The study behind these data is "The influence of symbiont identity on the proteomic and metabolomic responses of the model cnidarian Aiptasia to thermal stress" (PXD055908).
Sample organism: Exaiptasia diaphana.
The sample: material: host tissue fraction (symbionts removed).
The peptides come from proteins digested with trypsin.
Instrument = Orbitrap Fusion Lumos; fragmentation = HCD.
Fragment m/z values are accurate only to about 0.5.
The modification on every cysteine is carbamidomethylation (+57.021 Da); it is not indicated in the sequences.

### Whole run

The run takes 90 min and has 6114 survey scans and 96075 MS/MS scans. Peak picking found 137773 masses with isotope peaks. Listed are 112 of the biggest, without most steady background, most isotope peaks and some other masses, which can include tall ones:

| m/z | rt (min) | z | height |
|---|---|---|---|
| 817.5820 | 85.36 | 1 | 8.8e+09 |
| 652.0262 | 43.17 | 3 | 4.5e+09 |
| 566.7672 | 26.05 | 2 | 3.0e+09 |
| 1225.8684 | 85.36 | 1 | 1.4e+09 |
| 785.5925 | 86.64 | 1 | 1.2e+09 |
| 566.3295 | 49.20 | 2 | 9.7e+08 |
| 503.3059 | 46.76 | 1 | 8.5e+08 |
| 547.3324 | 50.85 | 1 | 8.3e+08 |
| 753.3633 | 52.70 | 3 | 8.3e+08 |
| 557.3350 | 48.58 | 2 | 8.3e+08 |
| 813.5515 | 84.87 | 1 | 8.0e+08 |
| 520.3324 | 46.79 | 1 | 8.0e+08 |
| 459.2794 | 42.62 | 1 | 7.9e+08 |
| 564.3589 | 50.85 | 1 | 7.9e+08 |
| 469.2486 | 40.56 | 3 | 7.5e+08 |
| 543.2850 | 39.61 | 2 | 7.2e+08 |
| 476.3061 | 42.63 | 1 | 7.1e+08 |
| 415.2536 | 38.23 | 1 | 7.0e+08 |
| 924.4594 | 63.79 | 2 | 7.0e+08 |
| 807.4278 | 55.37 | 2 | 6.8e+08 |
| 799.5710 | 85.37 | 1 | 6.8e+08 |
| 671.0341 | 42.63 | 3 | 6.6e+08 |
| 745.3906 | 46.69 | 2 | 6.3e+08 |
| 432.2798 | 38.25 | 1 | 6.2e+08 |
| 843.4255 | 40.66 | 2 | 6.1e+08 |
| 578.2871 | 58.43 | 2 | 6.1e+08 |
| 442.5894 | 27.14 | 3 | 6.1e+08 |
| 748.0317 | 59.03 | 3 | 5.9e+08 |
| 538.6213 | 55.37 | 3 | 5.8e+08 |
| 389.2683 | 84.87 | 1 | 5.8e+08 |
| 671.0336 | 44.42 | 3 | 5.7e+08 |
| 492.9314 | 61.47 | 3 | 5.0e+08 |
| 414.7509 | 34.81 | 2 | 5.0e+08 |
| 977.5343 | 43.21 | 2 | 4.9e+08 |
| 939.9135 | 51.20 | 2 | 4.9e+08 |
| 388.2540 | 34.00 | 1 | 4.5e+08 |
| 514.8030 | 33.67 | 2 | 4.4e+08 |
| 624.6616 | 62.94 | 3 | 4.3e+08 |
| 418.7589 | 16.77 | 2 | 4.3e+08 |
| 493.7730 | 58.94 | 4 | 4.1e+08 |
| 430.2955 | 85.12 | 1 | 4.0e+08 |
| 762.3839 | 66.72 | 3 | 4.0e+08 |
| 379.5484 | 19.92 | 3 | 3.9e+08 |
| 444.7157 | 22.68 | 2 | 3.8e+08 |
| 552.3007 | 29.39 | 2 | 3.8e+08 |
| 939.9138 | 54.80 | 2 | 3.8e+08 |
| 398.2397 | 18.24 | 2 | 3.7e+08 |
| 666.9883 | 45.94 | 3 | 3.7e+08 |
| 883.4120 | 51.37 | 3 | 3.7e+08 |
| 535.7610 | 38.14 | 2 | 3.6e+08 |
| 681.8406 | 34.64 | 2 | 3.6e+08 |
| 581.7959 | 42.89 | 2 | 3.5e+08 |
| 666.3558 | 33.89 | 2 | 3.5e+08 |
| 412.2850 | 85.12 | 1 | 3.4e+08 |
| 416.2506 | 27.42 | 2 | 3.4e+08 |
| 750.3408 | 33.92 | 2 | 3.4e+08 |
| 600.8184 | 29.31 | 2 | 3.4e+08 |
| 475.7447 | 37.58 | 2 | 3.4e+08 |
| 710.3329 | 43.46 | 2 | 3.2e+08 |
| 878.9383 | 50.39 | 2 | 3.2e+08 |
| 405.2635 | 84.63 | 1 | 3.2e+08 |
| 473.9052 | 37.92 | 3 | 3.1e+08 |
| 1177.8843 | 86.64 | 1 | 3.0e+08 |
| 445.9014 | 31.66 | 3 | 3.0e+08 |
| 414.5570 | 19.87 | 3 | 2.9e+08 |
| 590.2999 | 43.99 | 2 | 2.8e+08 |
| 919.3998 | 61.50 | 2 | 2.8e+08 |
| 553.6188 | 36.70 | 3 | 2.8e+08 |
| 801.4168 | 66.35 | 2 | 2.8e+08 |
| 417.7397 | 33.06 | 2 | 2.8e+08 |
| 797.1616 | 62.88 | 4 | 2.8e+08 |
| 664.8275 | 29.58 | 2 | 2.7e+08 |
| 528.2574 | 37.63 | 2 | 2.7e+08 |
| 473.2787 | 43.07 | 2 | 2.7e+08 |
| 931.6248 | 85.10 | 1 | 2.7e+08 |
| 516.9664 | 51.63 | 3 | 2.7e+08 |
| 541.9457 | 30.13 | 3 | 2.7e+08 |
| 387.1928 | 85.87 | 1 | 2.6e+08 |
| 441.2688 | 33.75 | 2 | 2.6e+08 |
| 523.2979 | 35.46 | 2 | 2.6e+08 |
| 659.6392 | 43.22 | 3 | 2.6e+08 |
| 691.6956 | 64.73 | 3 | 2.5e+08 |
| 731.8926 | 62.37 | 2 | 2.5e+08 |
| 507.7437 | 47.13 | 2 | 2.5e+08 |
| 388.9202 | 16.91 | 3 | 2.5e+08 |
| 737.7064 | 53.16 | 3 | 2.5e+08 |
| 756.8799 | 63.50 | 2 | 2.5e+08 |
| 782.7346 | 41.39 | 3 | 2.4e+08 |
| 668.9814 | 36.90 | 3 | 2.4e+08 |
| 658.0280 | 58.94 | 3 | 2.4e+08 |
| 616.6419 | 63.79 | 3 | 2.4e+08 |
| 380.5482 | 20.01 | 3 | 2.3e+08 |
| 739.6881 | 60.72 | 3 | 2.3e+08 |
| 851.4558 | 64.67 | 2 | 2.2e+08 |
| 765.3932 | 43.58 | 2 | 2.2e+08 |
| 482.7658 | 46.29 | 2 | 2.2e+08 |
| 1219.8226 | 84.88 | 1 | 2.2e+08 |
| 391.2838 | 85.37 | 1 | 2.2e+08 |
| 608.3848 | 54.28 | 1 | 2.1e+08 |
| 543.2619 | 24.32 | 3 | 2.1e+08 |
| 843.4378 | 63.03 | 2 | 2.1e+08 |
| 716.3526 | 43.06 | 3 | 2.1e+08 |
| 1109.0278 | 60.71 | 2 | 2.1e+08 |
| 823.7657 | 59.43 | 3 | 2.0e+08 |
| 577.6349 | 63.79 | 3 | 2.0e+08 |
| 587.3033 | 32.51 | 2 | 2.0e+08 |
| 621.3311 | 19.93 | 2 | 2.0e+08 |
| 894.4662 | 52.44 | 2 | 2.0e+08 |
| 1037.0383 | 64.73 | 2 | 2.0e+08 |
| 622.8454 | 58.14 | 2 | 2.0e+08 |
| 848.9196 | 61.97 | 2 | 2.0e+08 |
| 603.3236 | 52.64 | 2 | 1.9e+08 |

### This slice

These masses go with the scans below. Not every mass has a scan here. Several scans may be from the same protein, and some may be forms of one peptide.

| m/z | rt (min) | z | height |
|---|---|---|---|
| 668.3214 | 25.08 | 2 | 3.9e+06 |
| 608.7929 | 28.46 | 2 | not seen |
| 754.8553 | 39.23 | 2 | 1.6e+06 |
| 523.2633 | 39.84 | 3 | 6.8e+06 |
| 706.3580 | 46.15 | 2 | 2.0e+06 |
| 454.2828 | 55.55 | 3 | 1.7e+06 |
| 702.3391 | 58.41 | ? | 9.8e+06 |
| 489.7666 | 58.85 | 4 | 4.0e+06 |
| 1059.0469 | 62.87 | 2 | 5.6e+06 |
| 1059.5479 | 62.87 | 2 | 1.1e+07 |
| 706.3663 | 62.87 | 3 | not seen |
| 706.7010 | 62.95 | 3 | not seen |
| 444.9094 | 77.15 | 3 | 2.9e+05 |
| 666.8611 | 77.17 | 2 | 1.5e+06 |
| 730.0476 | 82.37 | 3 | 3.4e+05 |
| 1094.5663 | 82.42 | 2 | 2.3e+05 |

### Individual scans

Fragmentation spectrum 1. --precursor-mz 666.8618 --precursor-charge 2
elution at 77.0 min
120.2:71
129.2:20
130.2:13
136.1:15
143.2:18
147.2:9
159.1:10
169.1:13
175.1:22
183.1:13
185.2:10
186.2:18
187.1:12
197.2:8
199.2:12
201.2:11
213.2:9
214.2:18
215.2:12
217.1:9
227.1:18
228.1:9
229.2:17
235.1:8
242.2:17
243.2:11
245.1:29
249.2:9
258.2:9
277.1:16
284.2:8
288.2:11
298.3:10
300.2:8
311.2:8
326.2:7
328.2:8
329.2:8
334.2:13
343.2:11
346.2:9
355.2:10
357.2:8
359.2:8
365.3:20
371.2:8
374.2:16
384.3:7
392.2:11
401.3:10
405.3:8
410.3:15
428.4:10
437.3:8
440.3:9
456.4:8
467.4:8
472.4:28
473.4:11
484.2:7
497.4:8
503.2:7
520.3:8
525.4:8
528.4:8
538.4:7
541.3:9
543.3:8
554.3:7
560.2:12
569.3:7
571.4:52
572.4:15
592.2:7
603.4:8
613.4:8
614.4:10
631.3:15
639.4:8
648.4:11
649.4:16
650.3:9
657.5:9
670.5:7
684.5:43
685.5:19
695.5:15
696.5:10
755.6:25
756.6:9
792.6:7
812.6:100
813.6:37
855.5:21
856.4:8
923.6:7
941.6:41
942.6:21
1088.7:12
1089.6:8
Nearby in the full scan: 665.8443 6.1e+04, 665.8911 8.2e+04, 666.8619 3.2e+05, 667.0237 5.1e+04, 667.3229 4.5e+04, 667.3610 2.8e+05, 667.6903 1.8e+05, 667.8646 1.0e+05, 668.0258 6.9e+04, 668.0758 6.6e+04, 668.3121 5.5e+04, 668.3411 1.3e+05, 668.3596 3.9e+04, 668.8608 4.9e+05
Best match: EDFEGAIVALLR (99%)
Fragment matches:
y8	812.6
F immonium	120.2
y5	571.4
y6	684.5
y9	941.6
y8 M+1	813.6
b2	245.1
y4	472.4
y7	755.6
y1	175.1
y9 M+1	942.6
y6 M+1	685.5
b2-H2O	227.1
b6	649.4
b3-H2O	374.2
y5 M+1	572.4
b6-H2O	631.3
y10	1088.7
b5-H2O	560.2
b3	392.2
y4 M+1	473.4
y2	288.2
y3	401.3
y7 M+1	756.6
a2	217.1
b6 M+1	650.3
y10 M+1	1089.6
y5-NH3	554.3
y9-H2O	923.6
b4-H2O	503.2
y3-NH3	384.3

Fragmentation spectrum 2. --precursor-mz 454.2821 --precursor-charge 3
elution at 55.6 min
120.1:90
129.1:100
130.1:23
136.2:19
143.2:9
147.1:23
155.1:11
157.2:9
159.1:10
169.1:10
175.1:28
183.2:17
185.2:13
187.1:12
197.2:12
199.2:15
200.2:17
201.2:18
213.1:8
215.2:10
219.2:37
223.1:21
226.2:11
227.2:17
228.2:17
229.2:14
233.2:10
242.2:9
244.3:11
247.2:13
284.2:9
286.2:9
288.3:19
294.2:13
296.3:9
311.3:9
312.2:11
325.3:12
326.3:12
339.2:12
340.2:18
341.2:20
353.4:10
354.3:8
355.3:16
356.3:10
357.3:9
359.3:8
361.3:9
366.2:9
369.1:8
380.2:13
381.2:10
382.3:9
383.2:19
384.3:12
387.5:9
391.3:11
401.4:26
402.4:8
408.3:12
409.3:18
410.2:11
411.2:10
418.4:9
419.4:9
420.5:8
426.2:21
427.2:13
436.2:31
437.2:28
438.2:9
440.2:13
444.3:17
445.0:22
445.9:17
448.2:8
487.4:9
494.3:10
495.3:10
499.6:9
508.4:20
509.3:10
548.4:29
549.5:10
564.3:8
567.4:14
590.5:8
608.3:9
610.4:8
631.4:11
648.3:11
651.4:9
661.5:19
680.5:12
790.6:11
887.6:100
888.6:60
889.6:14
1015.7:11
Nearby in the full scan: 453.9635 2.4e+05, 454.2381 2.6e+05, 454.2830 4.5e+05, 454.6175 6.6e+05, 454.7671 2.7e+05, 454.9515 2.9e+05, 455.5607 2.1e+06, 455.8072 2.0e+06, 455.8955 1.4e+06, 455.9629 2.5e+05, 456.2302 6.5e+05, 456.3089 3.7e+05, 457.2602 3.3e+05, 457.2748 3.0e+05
Best match: VFVKPEIFILR (99%)
Fragment matches:
y7	887.6
F immonium	120.1
y7 M+1	888.6
a2	219.2
y4	548.4
y1	175.1
y3	401.4
y8(2+)	508.4
y5	661.5
y2	288.3
y7(2+)	444.3
b2	247.2
y6	790.6
y10(2+)	631.4
y8	1015.7
y4 M+1	549.5
y1-H2O	157.2
b5(2+)	286.2
y3 M+1	402.4

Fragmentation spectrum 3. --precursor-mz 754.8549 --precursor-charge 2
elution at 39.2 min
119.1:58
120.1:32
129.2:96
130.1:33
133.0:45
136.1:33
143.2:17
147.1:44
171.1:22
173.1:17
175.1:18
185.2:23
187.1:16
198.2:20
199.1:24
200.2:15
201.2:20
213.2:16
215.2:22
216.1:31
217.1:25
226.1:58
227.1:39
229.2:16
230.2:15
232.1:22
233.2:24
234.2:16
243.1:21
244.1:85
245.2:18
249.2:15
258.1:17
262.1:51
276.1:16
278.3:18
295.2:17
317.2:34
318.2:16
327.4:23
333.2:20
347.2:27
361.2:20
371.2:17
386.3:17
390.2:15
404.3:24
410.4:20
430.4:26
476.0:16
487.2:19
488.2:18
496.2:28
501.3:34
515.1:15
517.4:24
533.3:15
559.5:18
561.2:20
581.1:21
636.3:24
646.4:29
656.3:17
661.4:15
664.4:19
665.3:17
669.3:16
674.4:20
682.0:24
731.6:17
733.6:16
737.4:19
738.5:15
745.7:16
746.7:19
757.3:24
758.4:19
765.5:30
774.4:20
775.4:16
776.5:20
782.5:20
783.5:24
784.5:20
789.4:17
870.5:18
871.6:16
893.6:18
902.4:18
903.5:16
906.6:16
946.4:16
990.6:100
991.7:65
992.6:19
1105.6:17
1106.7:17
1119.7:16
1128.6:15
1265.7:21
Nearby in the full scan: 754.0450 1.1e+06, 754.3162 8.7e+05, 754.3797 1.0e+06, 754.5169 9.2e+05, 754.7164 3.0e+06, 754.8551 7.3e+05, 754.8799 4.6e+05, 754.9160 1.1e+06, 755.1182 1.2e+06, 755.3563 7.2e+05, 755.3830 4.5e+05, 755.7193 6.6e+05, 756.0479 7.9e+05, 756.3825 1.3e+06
Best match: ENCDPQTYAIGLK (99%)
Fragment matches:
y9	990.6
y1-H2O	129.2
b2	244.1
y9 M+1	991.7
b2-H2O	226.1
y1	147.1
y5	501.3
y3	317.2
Y immonium	136.1
a2	216.1
y7	765.5
y4	430.4
y11	1265.7
y6	664.4
y8	893.6
y10	1105.6

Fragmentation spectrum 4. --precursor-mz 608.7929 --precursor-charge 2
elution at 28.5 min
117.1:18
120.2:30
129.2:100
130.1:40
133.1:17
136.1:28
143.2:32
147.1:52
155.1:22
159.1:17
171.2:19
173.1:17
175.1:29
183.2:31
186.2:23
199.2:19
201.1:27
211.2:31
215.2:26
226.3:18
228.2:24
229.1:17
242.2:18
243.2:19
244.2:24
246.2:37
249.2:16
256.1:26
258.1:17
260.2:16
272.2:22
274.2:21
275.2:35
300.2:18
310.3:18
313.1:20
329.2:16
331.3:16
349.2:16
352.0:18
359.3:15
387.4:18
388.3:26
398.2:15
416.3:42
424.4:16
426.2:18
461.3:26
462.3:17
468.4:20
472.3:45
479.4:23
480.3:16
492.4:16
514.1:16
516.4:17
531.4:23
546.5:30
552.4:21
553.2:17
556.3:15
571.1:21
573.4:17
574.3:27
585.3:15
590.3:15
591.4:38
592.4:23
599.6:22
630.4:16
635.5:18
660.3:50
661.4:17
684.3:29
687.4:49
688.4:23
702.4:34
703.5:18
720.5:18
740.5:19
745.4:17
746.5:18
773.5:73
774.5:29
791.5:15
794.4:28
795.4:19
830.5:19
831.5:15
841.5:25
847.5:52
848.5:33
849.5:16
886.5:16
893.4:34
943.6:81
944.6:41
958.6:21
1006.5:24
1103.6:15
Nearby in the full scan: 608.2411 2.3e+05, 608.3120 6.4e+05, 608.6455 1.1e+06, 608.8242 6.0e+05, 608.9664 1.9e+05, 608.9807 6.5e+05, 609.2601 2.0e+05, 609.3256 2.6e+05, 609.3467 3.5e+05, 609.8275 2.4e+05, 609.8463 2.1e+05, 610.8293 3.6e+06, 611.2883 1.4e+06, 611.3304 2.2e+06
Best match: GDTGLLEDSGPR (99%)
Fragment matches:
y9	943.6
y7	773.5
y6	660.3
y9(2+)	472.3
y4	416.3
y9 M+1	944.6
a3	246.2
y1	175.1
y7 M+1	774.5
b3-H2O	256.1
y5	531.4
b2-H2O	155.1
y2	272.2
b3	274.2
b4-H2O	313.1
y7(2+)	387.4
b5-H2O	426.2
b2	173.1
y6 M+1	661.4
y3	329.2
y8	886.5
y4-H2O	398.2

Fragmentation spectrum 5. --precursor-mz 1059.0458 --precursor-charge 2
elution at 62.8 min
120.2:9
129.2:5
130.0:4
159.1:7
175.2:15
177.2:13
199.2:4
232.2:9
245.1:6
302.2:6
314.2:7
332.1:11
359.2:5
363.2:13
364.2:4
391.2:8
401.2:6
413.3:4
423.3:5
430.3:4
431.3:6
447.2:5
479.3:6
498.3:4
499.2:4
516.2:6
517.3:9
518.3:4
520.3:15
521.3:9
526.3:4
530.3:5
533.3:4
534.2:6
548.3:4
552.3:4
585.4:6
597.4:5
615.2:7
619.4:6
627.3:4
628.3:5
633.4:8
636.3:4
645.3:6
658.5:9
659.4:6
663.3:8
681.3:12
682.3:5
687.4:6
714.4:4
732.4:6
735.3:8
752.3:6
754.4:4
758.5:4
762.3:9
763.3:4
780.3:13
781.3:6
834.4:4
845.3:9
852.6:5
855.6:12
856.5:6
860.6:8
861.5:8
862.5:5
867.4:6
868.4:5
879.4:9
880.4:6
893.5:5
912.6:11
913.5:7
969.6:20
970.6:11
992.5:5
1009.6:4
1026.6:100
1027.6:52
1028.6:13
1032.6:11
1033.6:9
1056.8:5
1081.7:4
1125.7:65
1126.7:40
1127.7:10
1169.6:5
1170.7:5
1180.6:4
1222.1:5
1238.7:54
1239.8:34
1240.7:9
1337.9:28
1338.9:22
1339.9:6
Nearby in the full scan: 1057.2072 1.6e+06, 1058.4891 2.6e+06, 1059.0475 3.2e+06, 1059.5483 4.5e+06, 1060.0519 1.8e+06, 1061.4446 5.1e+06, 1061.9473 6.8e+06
Best match: FSDESDVVIVGGGPAGLSAAIR (99%)
Fragment matches:
y12	1026.6
y13	1125.7
y14	1238.7
y12 M+1	1027.6
y13 M+1	1126.7
y14 M+1	1239.8
y15	1337.9
y15 M+1	1338.9
y11	969.6
y1	175.2
b7	780.3
y9	855.6
b6	681.3
y11 M+1	970.6
y10	912.6
b3-H2O	332.1
b8	879.4
b7-H2O	762.3
y5	517.3
b8-H2O	861.5
b6-H2O	663.3
y10 M+1	913.5
y7	687.4
b4	479.3
a7	752.3
b8 M+1	880.4
y9 M+1	856.5
b7 M+1	781.3
b8-H2O M+1	862.5
b6 M+1	682.3
y3	359.2
b9	992.5
y4	430.3
b5-H2O	548.3
y12-NH3	1009.6
y4-NH3	413.3
y8	758.5

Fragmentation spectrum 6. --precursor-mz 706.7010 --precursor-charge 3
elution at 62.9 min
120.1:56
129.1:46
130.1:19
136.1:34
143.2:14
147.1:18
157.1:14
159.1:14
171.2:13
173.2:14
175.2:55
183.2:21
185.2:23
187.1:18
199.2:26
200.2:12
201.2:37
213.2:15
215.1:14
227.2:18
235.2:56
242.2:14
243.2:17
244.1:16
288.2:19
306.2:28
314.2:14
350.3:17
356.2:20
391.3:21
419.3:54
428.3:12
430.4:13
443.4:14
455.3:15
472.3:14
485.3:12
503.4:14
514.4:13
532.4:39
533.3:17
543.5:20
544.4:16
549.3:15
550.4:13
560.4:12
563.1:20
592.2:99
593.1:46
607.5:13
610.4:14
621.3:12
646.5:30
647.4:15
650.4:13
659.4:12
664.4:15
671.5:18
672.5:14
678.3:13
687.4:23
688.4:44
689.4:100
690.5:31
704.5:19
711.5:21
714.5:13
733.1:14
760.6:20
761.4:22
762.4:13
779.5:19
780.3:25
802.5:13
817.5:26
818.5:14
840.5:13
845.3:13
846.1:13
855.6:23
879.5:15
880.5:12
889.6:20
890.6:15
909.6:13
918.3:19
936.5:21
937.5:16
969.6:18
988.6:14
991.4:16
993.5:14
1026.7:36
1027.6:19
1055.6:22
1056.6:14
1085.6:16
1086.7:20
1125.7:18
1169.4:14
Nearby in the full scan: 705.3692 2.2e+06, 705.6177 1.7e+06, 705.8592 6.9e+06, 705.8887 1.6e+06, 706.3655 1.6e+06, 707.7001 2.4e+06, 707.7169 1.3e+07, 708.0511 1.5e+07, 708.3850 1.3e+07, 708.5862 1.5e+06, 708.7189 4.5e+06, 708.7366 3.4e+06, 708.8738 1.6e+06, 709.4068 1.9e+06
Best match: FSDESDVVIVGGGPAGLSAAIR selected as M+1 (99%)
Fragment matches:
F immonium	120.1
b2	235.2
y1	175.2
y12	1026.7
b7	780.3
y9	855.6
y7	687.4
y12 M+1	1027.6
y2	288.2
y11	969.6
y13	1125.7
b8	879.5
y1-H2O	157.1
y4	430.4
y11(2+)	485.3

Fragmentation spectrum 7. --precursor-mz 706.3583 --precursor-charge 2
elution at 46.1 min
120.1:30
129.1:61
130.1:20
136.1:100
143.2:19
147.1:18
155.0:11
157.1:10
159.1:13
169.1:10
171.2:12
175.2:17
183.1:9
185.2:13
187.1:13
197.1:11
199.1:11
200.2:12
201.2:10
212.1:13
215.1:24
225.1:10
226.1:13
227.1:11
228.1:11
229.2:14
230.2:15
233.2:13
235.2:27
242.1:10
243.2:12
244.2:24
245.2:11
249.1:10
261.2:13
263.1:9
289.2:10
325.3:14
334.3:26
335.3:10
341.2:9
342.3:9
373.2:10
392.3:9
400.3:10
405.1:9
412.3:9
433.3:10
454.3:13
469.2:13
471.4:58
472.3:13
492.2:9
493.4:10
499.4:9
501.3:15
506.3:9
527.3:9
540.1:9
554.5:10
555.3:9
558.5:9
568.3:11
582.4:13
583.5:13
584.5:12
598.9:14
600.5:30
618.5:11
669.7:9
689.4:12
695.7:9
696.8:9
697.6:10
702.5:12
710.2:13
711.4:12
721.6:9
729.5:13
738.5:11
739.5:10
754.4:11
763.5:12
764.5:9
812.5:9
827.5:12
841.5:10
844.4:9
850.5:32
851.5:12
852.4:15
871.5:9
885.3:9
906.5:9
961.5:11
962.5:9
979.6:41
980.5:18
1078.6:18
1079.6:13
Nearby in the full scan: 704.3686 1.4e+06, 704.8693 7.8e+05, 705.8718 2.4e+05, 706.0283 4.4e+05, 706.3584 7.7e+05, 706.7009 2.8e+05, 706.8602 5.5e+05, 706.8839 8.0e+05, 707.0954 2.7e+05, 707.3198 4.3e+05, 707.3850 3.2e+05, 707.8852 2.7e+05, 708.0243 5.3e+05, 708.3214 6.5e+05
Best match: GLYVESYEPNLK (98%)
Fragment matches:
Y immonium	136.1
y1-H2O	129.1
y4	471.4
y8	979.6
y7	850.5
y5	600.5
b3	334.3
a2	143.2
y8 M+1	980.5
y1	147.1
y9	1078.6
y5-H2O	582.4
y4 M+1	472.3
y9 M+1	1079.6
y6	763.5
b2	171.2
y2-NH3	243.2
y7 M+1	851.5
y8-H2O	961.5
b4	433.3
precursor-H2O(2+)	697.6
b7	812.5

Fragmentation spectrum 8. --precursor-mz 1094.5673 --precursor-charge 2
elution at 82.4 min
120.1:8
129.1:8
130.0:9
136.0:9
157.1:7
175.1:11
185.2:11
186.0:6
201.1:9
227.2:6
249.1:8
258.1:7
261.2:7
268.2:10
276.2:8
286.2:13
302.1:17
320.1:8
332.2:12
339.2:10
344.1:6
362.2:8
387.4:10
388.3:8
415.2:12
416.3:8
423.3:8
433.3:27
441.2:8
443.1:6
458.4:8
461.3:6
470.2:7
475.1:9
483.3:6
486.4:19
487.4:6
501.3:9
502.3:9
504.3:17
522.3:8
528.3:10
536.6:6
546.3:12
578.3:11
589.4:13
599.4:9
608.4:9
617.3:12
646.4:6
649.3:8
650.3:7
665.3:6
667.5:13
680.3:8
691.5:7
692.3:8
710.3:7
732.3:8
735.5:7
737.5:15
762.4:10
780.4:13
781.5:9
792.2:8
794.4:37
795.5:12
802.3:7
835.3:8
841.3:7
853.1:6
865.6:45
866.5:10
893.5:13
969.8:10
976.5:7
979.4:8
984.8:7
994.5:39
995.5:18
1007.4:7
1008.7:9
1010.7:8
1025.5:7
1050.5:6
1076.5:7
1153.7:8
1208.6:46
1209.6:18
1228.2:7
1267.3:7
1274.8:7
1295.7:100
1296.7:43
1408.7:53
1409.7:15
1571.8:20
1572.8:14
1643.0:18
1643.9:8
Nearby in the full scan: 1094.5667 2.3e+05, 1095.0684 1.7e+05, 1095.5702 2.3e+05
Best match: IATFLAYLSDVEAGGGTVFTR (99%)
Fragment matches:
y13	1295.7
y14	1408.7
y12	1208.6
y9	865.6
y13 M+1	1296.7
y10	994.5
y8	794.4
b4	433.3
y15	1571.8
y12 M+1	1209.6
y10 M+1	995.5
y16	1643.0
y4-H2O	504.3
y7	737.5
y14 M+1	1409.7
y15 M+1	1572.8
b8	893.5
b7	780.4
a6	589.4
b3	286.2
y8 M+1	795.5
b4-H2O	415.2
b6	617.3
b5	546.3
y1	175.1
b2	185.2
b7-H2O	762.4
b3-H2O	268.2
b5-H2O	528.3
y9 M+1	866.5
Y immonium	136.0
b6-H2O	599.4
y16 M+1	1643.9
y2	276.2
F immonium	120.1
y3	423.3
y4	522.3
y6	680.3
y10-H2O	976.5
y11-NH3	1076.5

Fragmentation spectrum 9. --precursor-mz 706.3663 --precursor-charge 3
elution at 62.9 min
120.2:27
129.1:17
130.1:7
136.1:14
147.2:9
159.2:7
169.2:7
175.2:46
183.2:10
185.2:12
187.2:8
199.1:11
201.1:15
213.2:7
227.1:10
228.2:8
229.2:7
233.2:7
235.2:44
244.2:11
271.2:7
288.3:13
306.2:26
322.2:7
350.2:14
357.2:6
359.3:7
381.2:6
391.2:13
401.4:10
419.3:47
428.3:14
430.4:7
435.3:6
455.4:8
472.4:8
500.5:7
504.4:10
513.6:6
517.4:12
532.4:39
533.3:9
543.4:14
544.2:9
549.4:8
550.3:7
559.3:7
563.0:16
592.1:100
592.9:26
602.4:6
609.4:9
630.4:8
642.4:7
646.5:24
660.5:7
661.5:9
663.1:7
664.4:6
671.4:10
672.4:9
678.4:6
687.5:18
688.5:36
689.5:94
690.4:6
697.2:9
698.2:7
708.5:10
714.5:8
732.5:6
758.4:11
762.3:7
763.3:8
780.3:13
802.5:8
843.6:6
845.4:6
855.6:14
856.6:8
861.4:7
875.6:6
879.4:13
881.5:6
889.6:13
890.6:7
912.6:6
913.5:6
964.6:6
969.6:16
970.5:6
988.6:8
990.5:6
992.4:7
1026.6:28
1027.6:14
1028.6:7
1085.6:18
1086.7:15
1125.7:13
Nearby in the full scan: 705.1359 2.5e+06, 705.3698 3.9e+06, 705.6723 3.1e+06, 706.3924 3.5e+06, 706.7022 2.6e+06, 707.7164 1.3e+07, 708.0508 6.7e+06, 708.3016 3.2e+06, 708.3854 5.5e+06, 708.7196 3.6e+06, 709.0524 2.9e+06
Same neutral mass as scan 5, in a different charge state and at about the same time. The peaks in common include scan 5's y5, y7, y8, y9, y10, y11, y12 and y13.
Best match: FSDESDVVIVGGGPAGLSAAIR (99%)
Fragment matches:
y1	175.2
b2	235.2
y12	1026.6
F immonium	120.2
y7	687.5
y11	969.6
y12 M+1	1027.6
y9	855.6
b3	350.2
y9(2+)	428.3
b7	780.3
y2	288.3
b8	879.4
y13	1125.7
y5	517.4
y8	758.4
b14-H2O(2+)	671.4
y9 M+1	856.6
y6	630.4
y4	430.4
b8-H2O	861.4
b7-H2O	762.3
y2-NH3	271.2
a3	322.2
b9	992.4
y3	359.3
y10	912.6
y11 M+1	970.5

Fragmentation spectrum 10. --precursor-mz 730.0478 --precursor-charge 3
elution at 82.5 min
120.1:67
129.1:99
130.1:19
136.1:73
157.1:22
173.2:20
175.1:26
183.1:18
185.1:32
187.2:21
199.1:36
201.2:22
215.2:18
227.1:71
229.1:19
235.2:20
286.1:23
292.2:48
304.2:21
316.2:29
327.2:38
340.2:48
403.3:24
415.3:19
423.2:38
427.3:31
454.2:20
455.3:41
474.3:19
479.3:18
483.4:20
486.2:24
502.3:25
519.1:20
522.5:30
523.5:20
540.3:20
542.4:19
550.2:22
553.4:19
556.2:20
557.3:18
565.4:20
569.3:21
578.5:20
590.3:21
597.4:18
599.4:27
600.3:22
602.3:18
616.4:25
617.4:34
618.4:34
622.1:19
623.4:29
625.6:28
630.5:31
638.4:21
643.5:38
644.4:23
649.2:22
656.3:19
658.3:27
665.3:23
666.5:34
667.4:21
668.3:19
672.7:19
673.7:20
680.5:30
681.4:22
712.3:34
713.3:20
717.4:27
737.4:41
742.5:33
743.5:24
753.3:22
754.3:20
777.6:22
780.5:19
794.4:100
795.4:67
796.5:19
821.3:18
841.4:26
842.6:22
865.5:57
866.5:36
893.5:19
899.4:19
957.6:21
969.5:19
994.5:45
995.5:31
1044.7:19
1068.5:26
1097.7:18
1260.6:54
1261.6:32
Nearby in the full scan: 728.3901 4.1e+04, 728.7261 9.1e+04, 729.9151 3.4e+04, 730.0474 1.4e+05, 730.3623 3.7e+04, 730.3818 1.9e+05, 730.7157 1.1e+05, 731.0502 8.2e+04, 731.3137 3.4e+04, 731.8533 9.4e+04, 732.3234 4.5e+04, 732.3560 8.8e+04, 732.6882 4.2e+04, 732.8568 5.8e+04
Same neutral mass as scan 8, at another charge and at about the same time. Recurring here: scan 8's y1, y3, y4, y6, y7, y8, y9 and y10.
Best match: IATFLAYLSDVEAGGGTVFTR (99%)
Fragment matches:
y8	794.4
Y immonium	136.1
F immonium	120.1
y9	865.5
y10	994.5
y7	737.4
y3	423.2
y9 M+1	866.5
b6	617.4
b2	185.1
y10 M+1	995.5
y6	680.5
y4	522.5
y5	623.4
b14-H2O(2+)	717.4
y1	175.1
b3	286.1
a2 or y1-H2O	157.1
b4-H2O	415.3
b7	780.5
b8	893.5

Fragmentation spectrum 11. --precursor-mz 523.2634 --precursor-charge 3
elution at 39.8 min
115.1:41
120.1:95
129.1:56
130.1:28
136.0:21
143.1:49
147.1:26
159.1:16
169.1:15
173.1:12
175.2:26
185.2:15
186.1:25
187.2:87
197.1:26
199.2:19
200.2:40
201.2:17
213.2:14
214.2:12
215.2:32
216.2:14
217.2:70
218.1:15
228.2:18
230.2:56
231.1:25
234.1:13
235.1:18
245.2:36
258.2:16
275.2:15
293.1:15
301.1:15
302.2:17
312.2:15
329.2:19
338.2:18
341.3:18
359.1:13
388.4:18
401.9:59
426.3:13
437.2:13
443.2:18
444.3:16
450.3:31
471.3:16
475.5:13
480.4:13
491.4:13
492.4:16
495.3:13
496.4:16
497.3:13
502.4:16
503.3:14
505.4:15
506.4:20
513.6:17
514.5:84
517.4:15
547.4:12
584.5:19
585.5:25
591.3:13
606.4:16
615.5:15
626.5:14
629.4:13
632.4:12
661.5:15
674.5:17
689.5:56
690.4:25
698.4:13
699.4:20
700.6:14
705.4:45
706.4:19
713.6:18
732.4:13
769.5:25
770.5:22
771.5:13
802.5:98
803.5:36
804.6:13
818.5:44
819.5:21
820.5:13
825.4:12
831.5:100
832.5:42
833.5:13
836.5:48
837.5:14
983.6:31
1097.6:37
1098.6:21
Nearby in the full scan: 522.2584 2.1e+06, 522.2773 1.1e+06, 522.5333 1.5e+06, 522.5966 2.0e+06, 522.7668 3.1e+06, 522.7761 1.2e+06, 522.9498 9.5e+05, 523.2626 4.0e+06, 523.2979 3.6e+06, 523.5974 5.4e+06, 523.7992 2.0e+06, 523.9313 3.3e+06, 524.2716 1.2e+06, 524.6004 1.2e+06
Best match: AADNVNFFGDEIKK (99%)
Fragment matches:
F immonium	120.1
a3	230.2
y1-H2O	129.1
y6	689.5
b2	143.1
y7	836.5
a2	115.1
y9	1097.6
y8	983.6
y1	147.1
y6 M+1	690.4
y9 M+1	1098.6
y12(2+)	713.6
y3	388.4
a5	443.2
b3	258.2
b5	471.3
y8(2+)	492.4
y2	275.2
y4	517.4
y7 M+1	837.5
b7	732.4
y5	632.4

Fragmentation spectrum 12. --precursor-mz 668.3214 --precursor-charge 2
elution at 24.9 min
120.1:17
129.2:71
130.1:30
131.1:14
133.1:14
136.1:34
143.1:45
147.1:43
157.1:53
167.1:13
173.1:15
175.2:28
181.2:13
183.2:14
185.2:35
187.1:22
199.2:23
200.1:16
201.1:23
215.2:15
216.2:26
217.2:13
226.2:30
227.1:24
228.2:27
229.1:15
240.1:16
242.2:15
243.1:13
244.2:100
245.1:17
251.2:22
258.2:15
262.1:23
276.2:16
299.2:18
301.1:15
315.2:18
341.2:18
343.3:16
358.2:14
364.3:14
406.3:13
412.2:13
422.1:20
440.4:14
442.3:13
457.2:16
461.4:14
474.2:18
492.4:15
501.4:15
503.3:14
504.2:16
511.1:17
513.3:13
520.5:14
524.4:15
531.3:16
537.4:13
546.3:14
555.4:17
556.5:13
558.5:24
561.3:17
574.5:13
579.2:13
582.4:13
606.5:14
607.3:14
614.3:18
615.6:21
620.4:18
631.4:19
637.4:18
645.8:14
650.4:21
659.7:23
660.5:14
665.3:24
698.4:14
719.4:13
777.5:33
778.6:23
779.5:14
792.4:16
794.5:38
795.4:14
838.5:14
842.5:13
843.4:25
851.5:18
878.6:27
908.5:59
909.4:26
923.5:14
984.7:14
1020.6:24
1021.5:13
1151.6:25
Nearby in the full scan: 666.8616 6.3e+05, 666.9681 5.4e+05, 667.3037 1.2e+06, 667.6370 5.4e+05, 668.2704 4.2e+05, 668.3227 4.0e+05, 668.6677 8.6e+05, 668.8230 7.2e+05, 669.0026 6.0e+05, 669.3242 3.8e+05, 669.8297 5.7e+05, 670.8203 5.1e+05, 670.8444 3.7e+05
Best match: ALNEGGYQCVPK (99%)
Fragment matches:
y2	244.2
y1-H2O	129.2
y8	908.5
a2	157.1
y1	147.1
y6	794.5
b2	185.2
Y immonium	136.1
y2-H2O	226.2
y8 M+1	909.4
y10	1151.6
precursor-H2O(2+)	659.7
y5	631.4
y7	851.5
b3	299.2
y5-NH3	614.3
y3	343.3
a5	457.2
y4	503.3
y6 M+1	795.4
b2-H2O	167.1

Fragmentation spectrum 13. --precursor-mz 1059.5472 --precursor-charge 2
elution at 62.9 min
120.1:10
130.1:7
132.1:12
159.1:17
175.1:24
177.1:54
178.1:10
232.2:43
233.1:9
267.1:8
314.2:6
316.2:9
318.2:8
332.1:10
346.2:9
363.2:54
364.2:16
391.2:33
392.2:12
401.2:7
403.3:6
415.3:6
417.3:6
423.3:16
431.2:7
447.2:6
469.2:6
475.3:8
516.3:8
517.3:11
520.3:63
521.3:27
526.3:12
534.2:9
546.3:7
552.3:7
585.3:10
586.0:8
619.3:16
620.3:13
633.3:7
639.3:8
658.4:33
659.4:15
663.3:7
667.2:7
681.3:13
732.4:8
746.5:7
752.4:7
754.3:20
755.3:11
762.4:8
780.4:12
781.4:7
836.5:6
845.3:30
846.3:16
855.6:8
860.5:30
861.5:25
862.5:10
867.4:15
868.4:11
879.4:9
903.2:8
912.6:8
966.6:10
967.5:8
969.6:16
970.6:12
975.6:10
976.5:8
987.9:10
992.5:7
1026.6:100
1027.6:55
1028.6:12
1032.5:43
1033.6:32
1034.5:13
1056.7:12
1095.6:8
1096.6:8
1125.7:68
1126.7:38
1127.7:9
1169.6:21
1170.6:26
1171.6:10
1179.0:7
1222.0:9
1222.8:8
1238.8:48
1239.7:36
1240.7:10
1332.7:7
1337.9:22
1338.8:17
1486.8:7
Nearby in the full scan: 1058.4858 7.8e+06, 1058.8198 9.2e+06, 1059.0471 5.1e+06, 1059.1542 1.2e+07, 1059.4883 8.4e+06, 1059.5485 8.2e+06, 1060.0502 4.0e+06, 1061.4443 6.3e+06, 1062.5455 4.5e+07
Best match: FSDESDVVIVGGGPAGLSAAIR selected as M+1 (90%)
Fragment matches:
y12	1026.6
y13	1125.7
y12 M+1	1027.6
y14	1238.8
y13 M+1	1126.7
y14 M+1	1239.7
y1	175.1
y15	1337.9
y15 M+1	1338.8
y11	969.6
b6	681.3
y11 M+1	970.6
b7	780.4
y5	517.3
b3-H2O	332.1
b8	879.4
y9	855.6
y10	912.6
b7-H2O	762.4
b6-H2O	663.3
a7	752.4
b7 M+1	781.4
b9	992.5

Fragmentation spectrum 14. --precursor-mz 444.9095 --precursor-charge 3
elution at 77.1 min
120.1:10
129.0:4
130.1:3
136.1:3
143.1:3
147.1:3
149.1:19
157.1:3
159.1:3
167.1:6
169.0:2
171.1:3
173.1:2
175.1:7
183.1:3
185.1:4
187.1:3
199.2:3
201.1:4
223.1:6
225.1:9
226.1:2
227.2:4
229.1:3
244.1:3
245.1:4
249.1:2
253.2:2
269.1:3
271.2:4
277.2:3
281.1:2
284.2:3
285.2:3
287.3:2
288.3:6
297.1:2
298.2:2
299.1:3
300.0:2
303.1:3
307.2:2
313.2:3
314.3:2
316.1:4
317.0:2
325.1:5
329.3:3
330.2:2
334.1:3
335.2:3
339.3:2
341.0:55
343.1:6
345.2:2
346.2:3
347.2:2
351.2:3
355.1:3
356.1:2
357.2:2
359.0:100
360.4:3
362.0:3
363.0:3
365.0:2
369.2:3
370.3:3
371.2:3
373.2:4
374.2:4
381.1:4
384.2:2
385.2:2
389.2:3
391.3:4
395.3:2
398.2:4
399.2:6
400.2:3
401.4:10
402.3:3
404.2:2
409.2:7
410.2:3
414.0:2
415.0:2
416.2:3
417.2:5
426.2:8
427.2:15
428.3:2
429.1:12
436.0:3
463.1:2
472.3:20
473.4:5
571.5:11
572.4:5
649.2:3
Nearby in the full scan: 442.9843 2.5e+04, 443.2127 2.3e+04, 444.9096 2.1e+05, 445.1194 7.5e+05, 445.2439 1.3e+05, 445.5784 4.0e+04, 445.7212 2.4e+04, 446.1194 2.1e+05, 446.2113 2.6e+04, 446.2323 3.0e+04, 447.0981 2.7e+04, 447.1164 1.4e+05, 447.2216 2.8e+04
The same neutral mass as scan 1, at another charge and at about the same time. Recurring here: that scan's b2, y1, y2, y3, y4 and y5.
Best match: EDFEGAIVALLR (90%)
Fragment matches:
y4	472.3
y5	571.5
y3	401.4
F immonium	120.1
y1	175.1
y2	288.3
y4 M+1	473.4
y5 M+1	572.4
b2	245.1
y3 M+1	402.3

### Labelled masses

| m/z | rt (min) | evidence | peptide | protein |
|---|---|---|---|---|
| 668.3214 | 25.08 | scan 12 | ALNEGGYQCVPK | Electron transfer flavoprotein-ubiquinone oxidoreductase (A0A913Y5A3) |
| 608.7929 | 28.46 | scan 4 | GDTGLLEDSGPR | procollagen-proline 4-dioxygenase (A0A913YFL1) |
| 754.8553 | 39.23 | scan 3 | ENCDPQTYAIGLK | Electron transfer flavoprotein-ubiquinone oxidoreductase (A0A913Y5A3) |
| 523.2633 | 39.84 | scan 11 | AADNVNFFGDEIKK | procollagen-proline 4-dioxygenase (A0A913YFL1) |
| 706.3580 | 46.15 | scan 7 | GLYVESYEPNLK | Electron transfer flavoprotein-ubiquinone oxidoreductase (A0A913Y5A3) |
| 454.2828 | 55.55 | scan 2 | VFVKPEIFILR | procollagen-proline 4-dioxygenase (A0A913YFL1) |
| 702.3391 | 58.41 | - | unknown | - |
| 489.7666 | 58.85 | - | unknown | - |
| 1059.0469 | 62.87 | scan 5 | FSDESDVVIVGGGPAGLSAAIR | Electron transfer flavoprotein-ubiquinone oxidoreductase (A0A913Y5A3) |
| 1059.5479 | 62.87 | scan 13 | FSDESDVVIVGGGPAGLSAAIR selected as M+1 | Electron transfer flavoprotein-ubiquinone oxidoreductase (A0A913Y5A3) |
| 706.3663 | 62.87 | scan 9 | FSDESDVVIVGGGPAGLSAAIR | Electron transfer flavoprotein-ubiquinone oxidoreductase (A0A913Y5A3) |
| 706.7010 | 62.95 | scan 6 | FSDESDVVIVGGGPAGLSAAIR selected as M+1 | Electron transfer flavoprotein-ubiquinone oxidoreductase (A0A913Y5A3) |
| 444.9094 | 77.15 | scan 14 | EDFEGAIVALLR | procollagen-proline 4-dioxygenase (A0A913YFL1) |
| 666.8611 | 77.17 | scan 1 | EDFEGAIVALLR | procollagen-proline 4-dioxygenase (A0A913YFL1) |
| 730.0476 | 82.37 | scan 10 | IATFLAYLSDVEAGGGTVFTR | procollagen-proline 4-dioxygenase (A0A913YFL1) |
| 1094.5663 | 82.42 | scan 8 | IATFLAYLSDVEAGGGTVFTR | procollagen-proline 4-dioxygenase (A0A913YFL1) |

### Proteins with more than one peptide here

- Scans 1, 2, 4, 8, 10, 11 and 14: 5 peptides of procollagen-proline 4-dioxygenase (A0A913YFL1). These scans cover residues 133-144, 250-263, 271-282, 341-351 and 431-451 of its 515 residues.
- Scans 3, 5, 6, 7, 9, 12 and 13: 4 peptides of Electron transfer flavoprotein-ubiquinone oxidoreductase (A0A913Y5A3). These scans cover residues 56-77, 255-267, 359-370 and 423-434 of its 611 residues.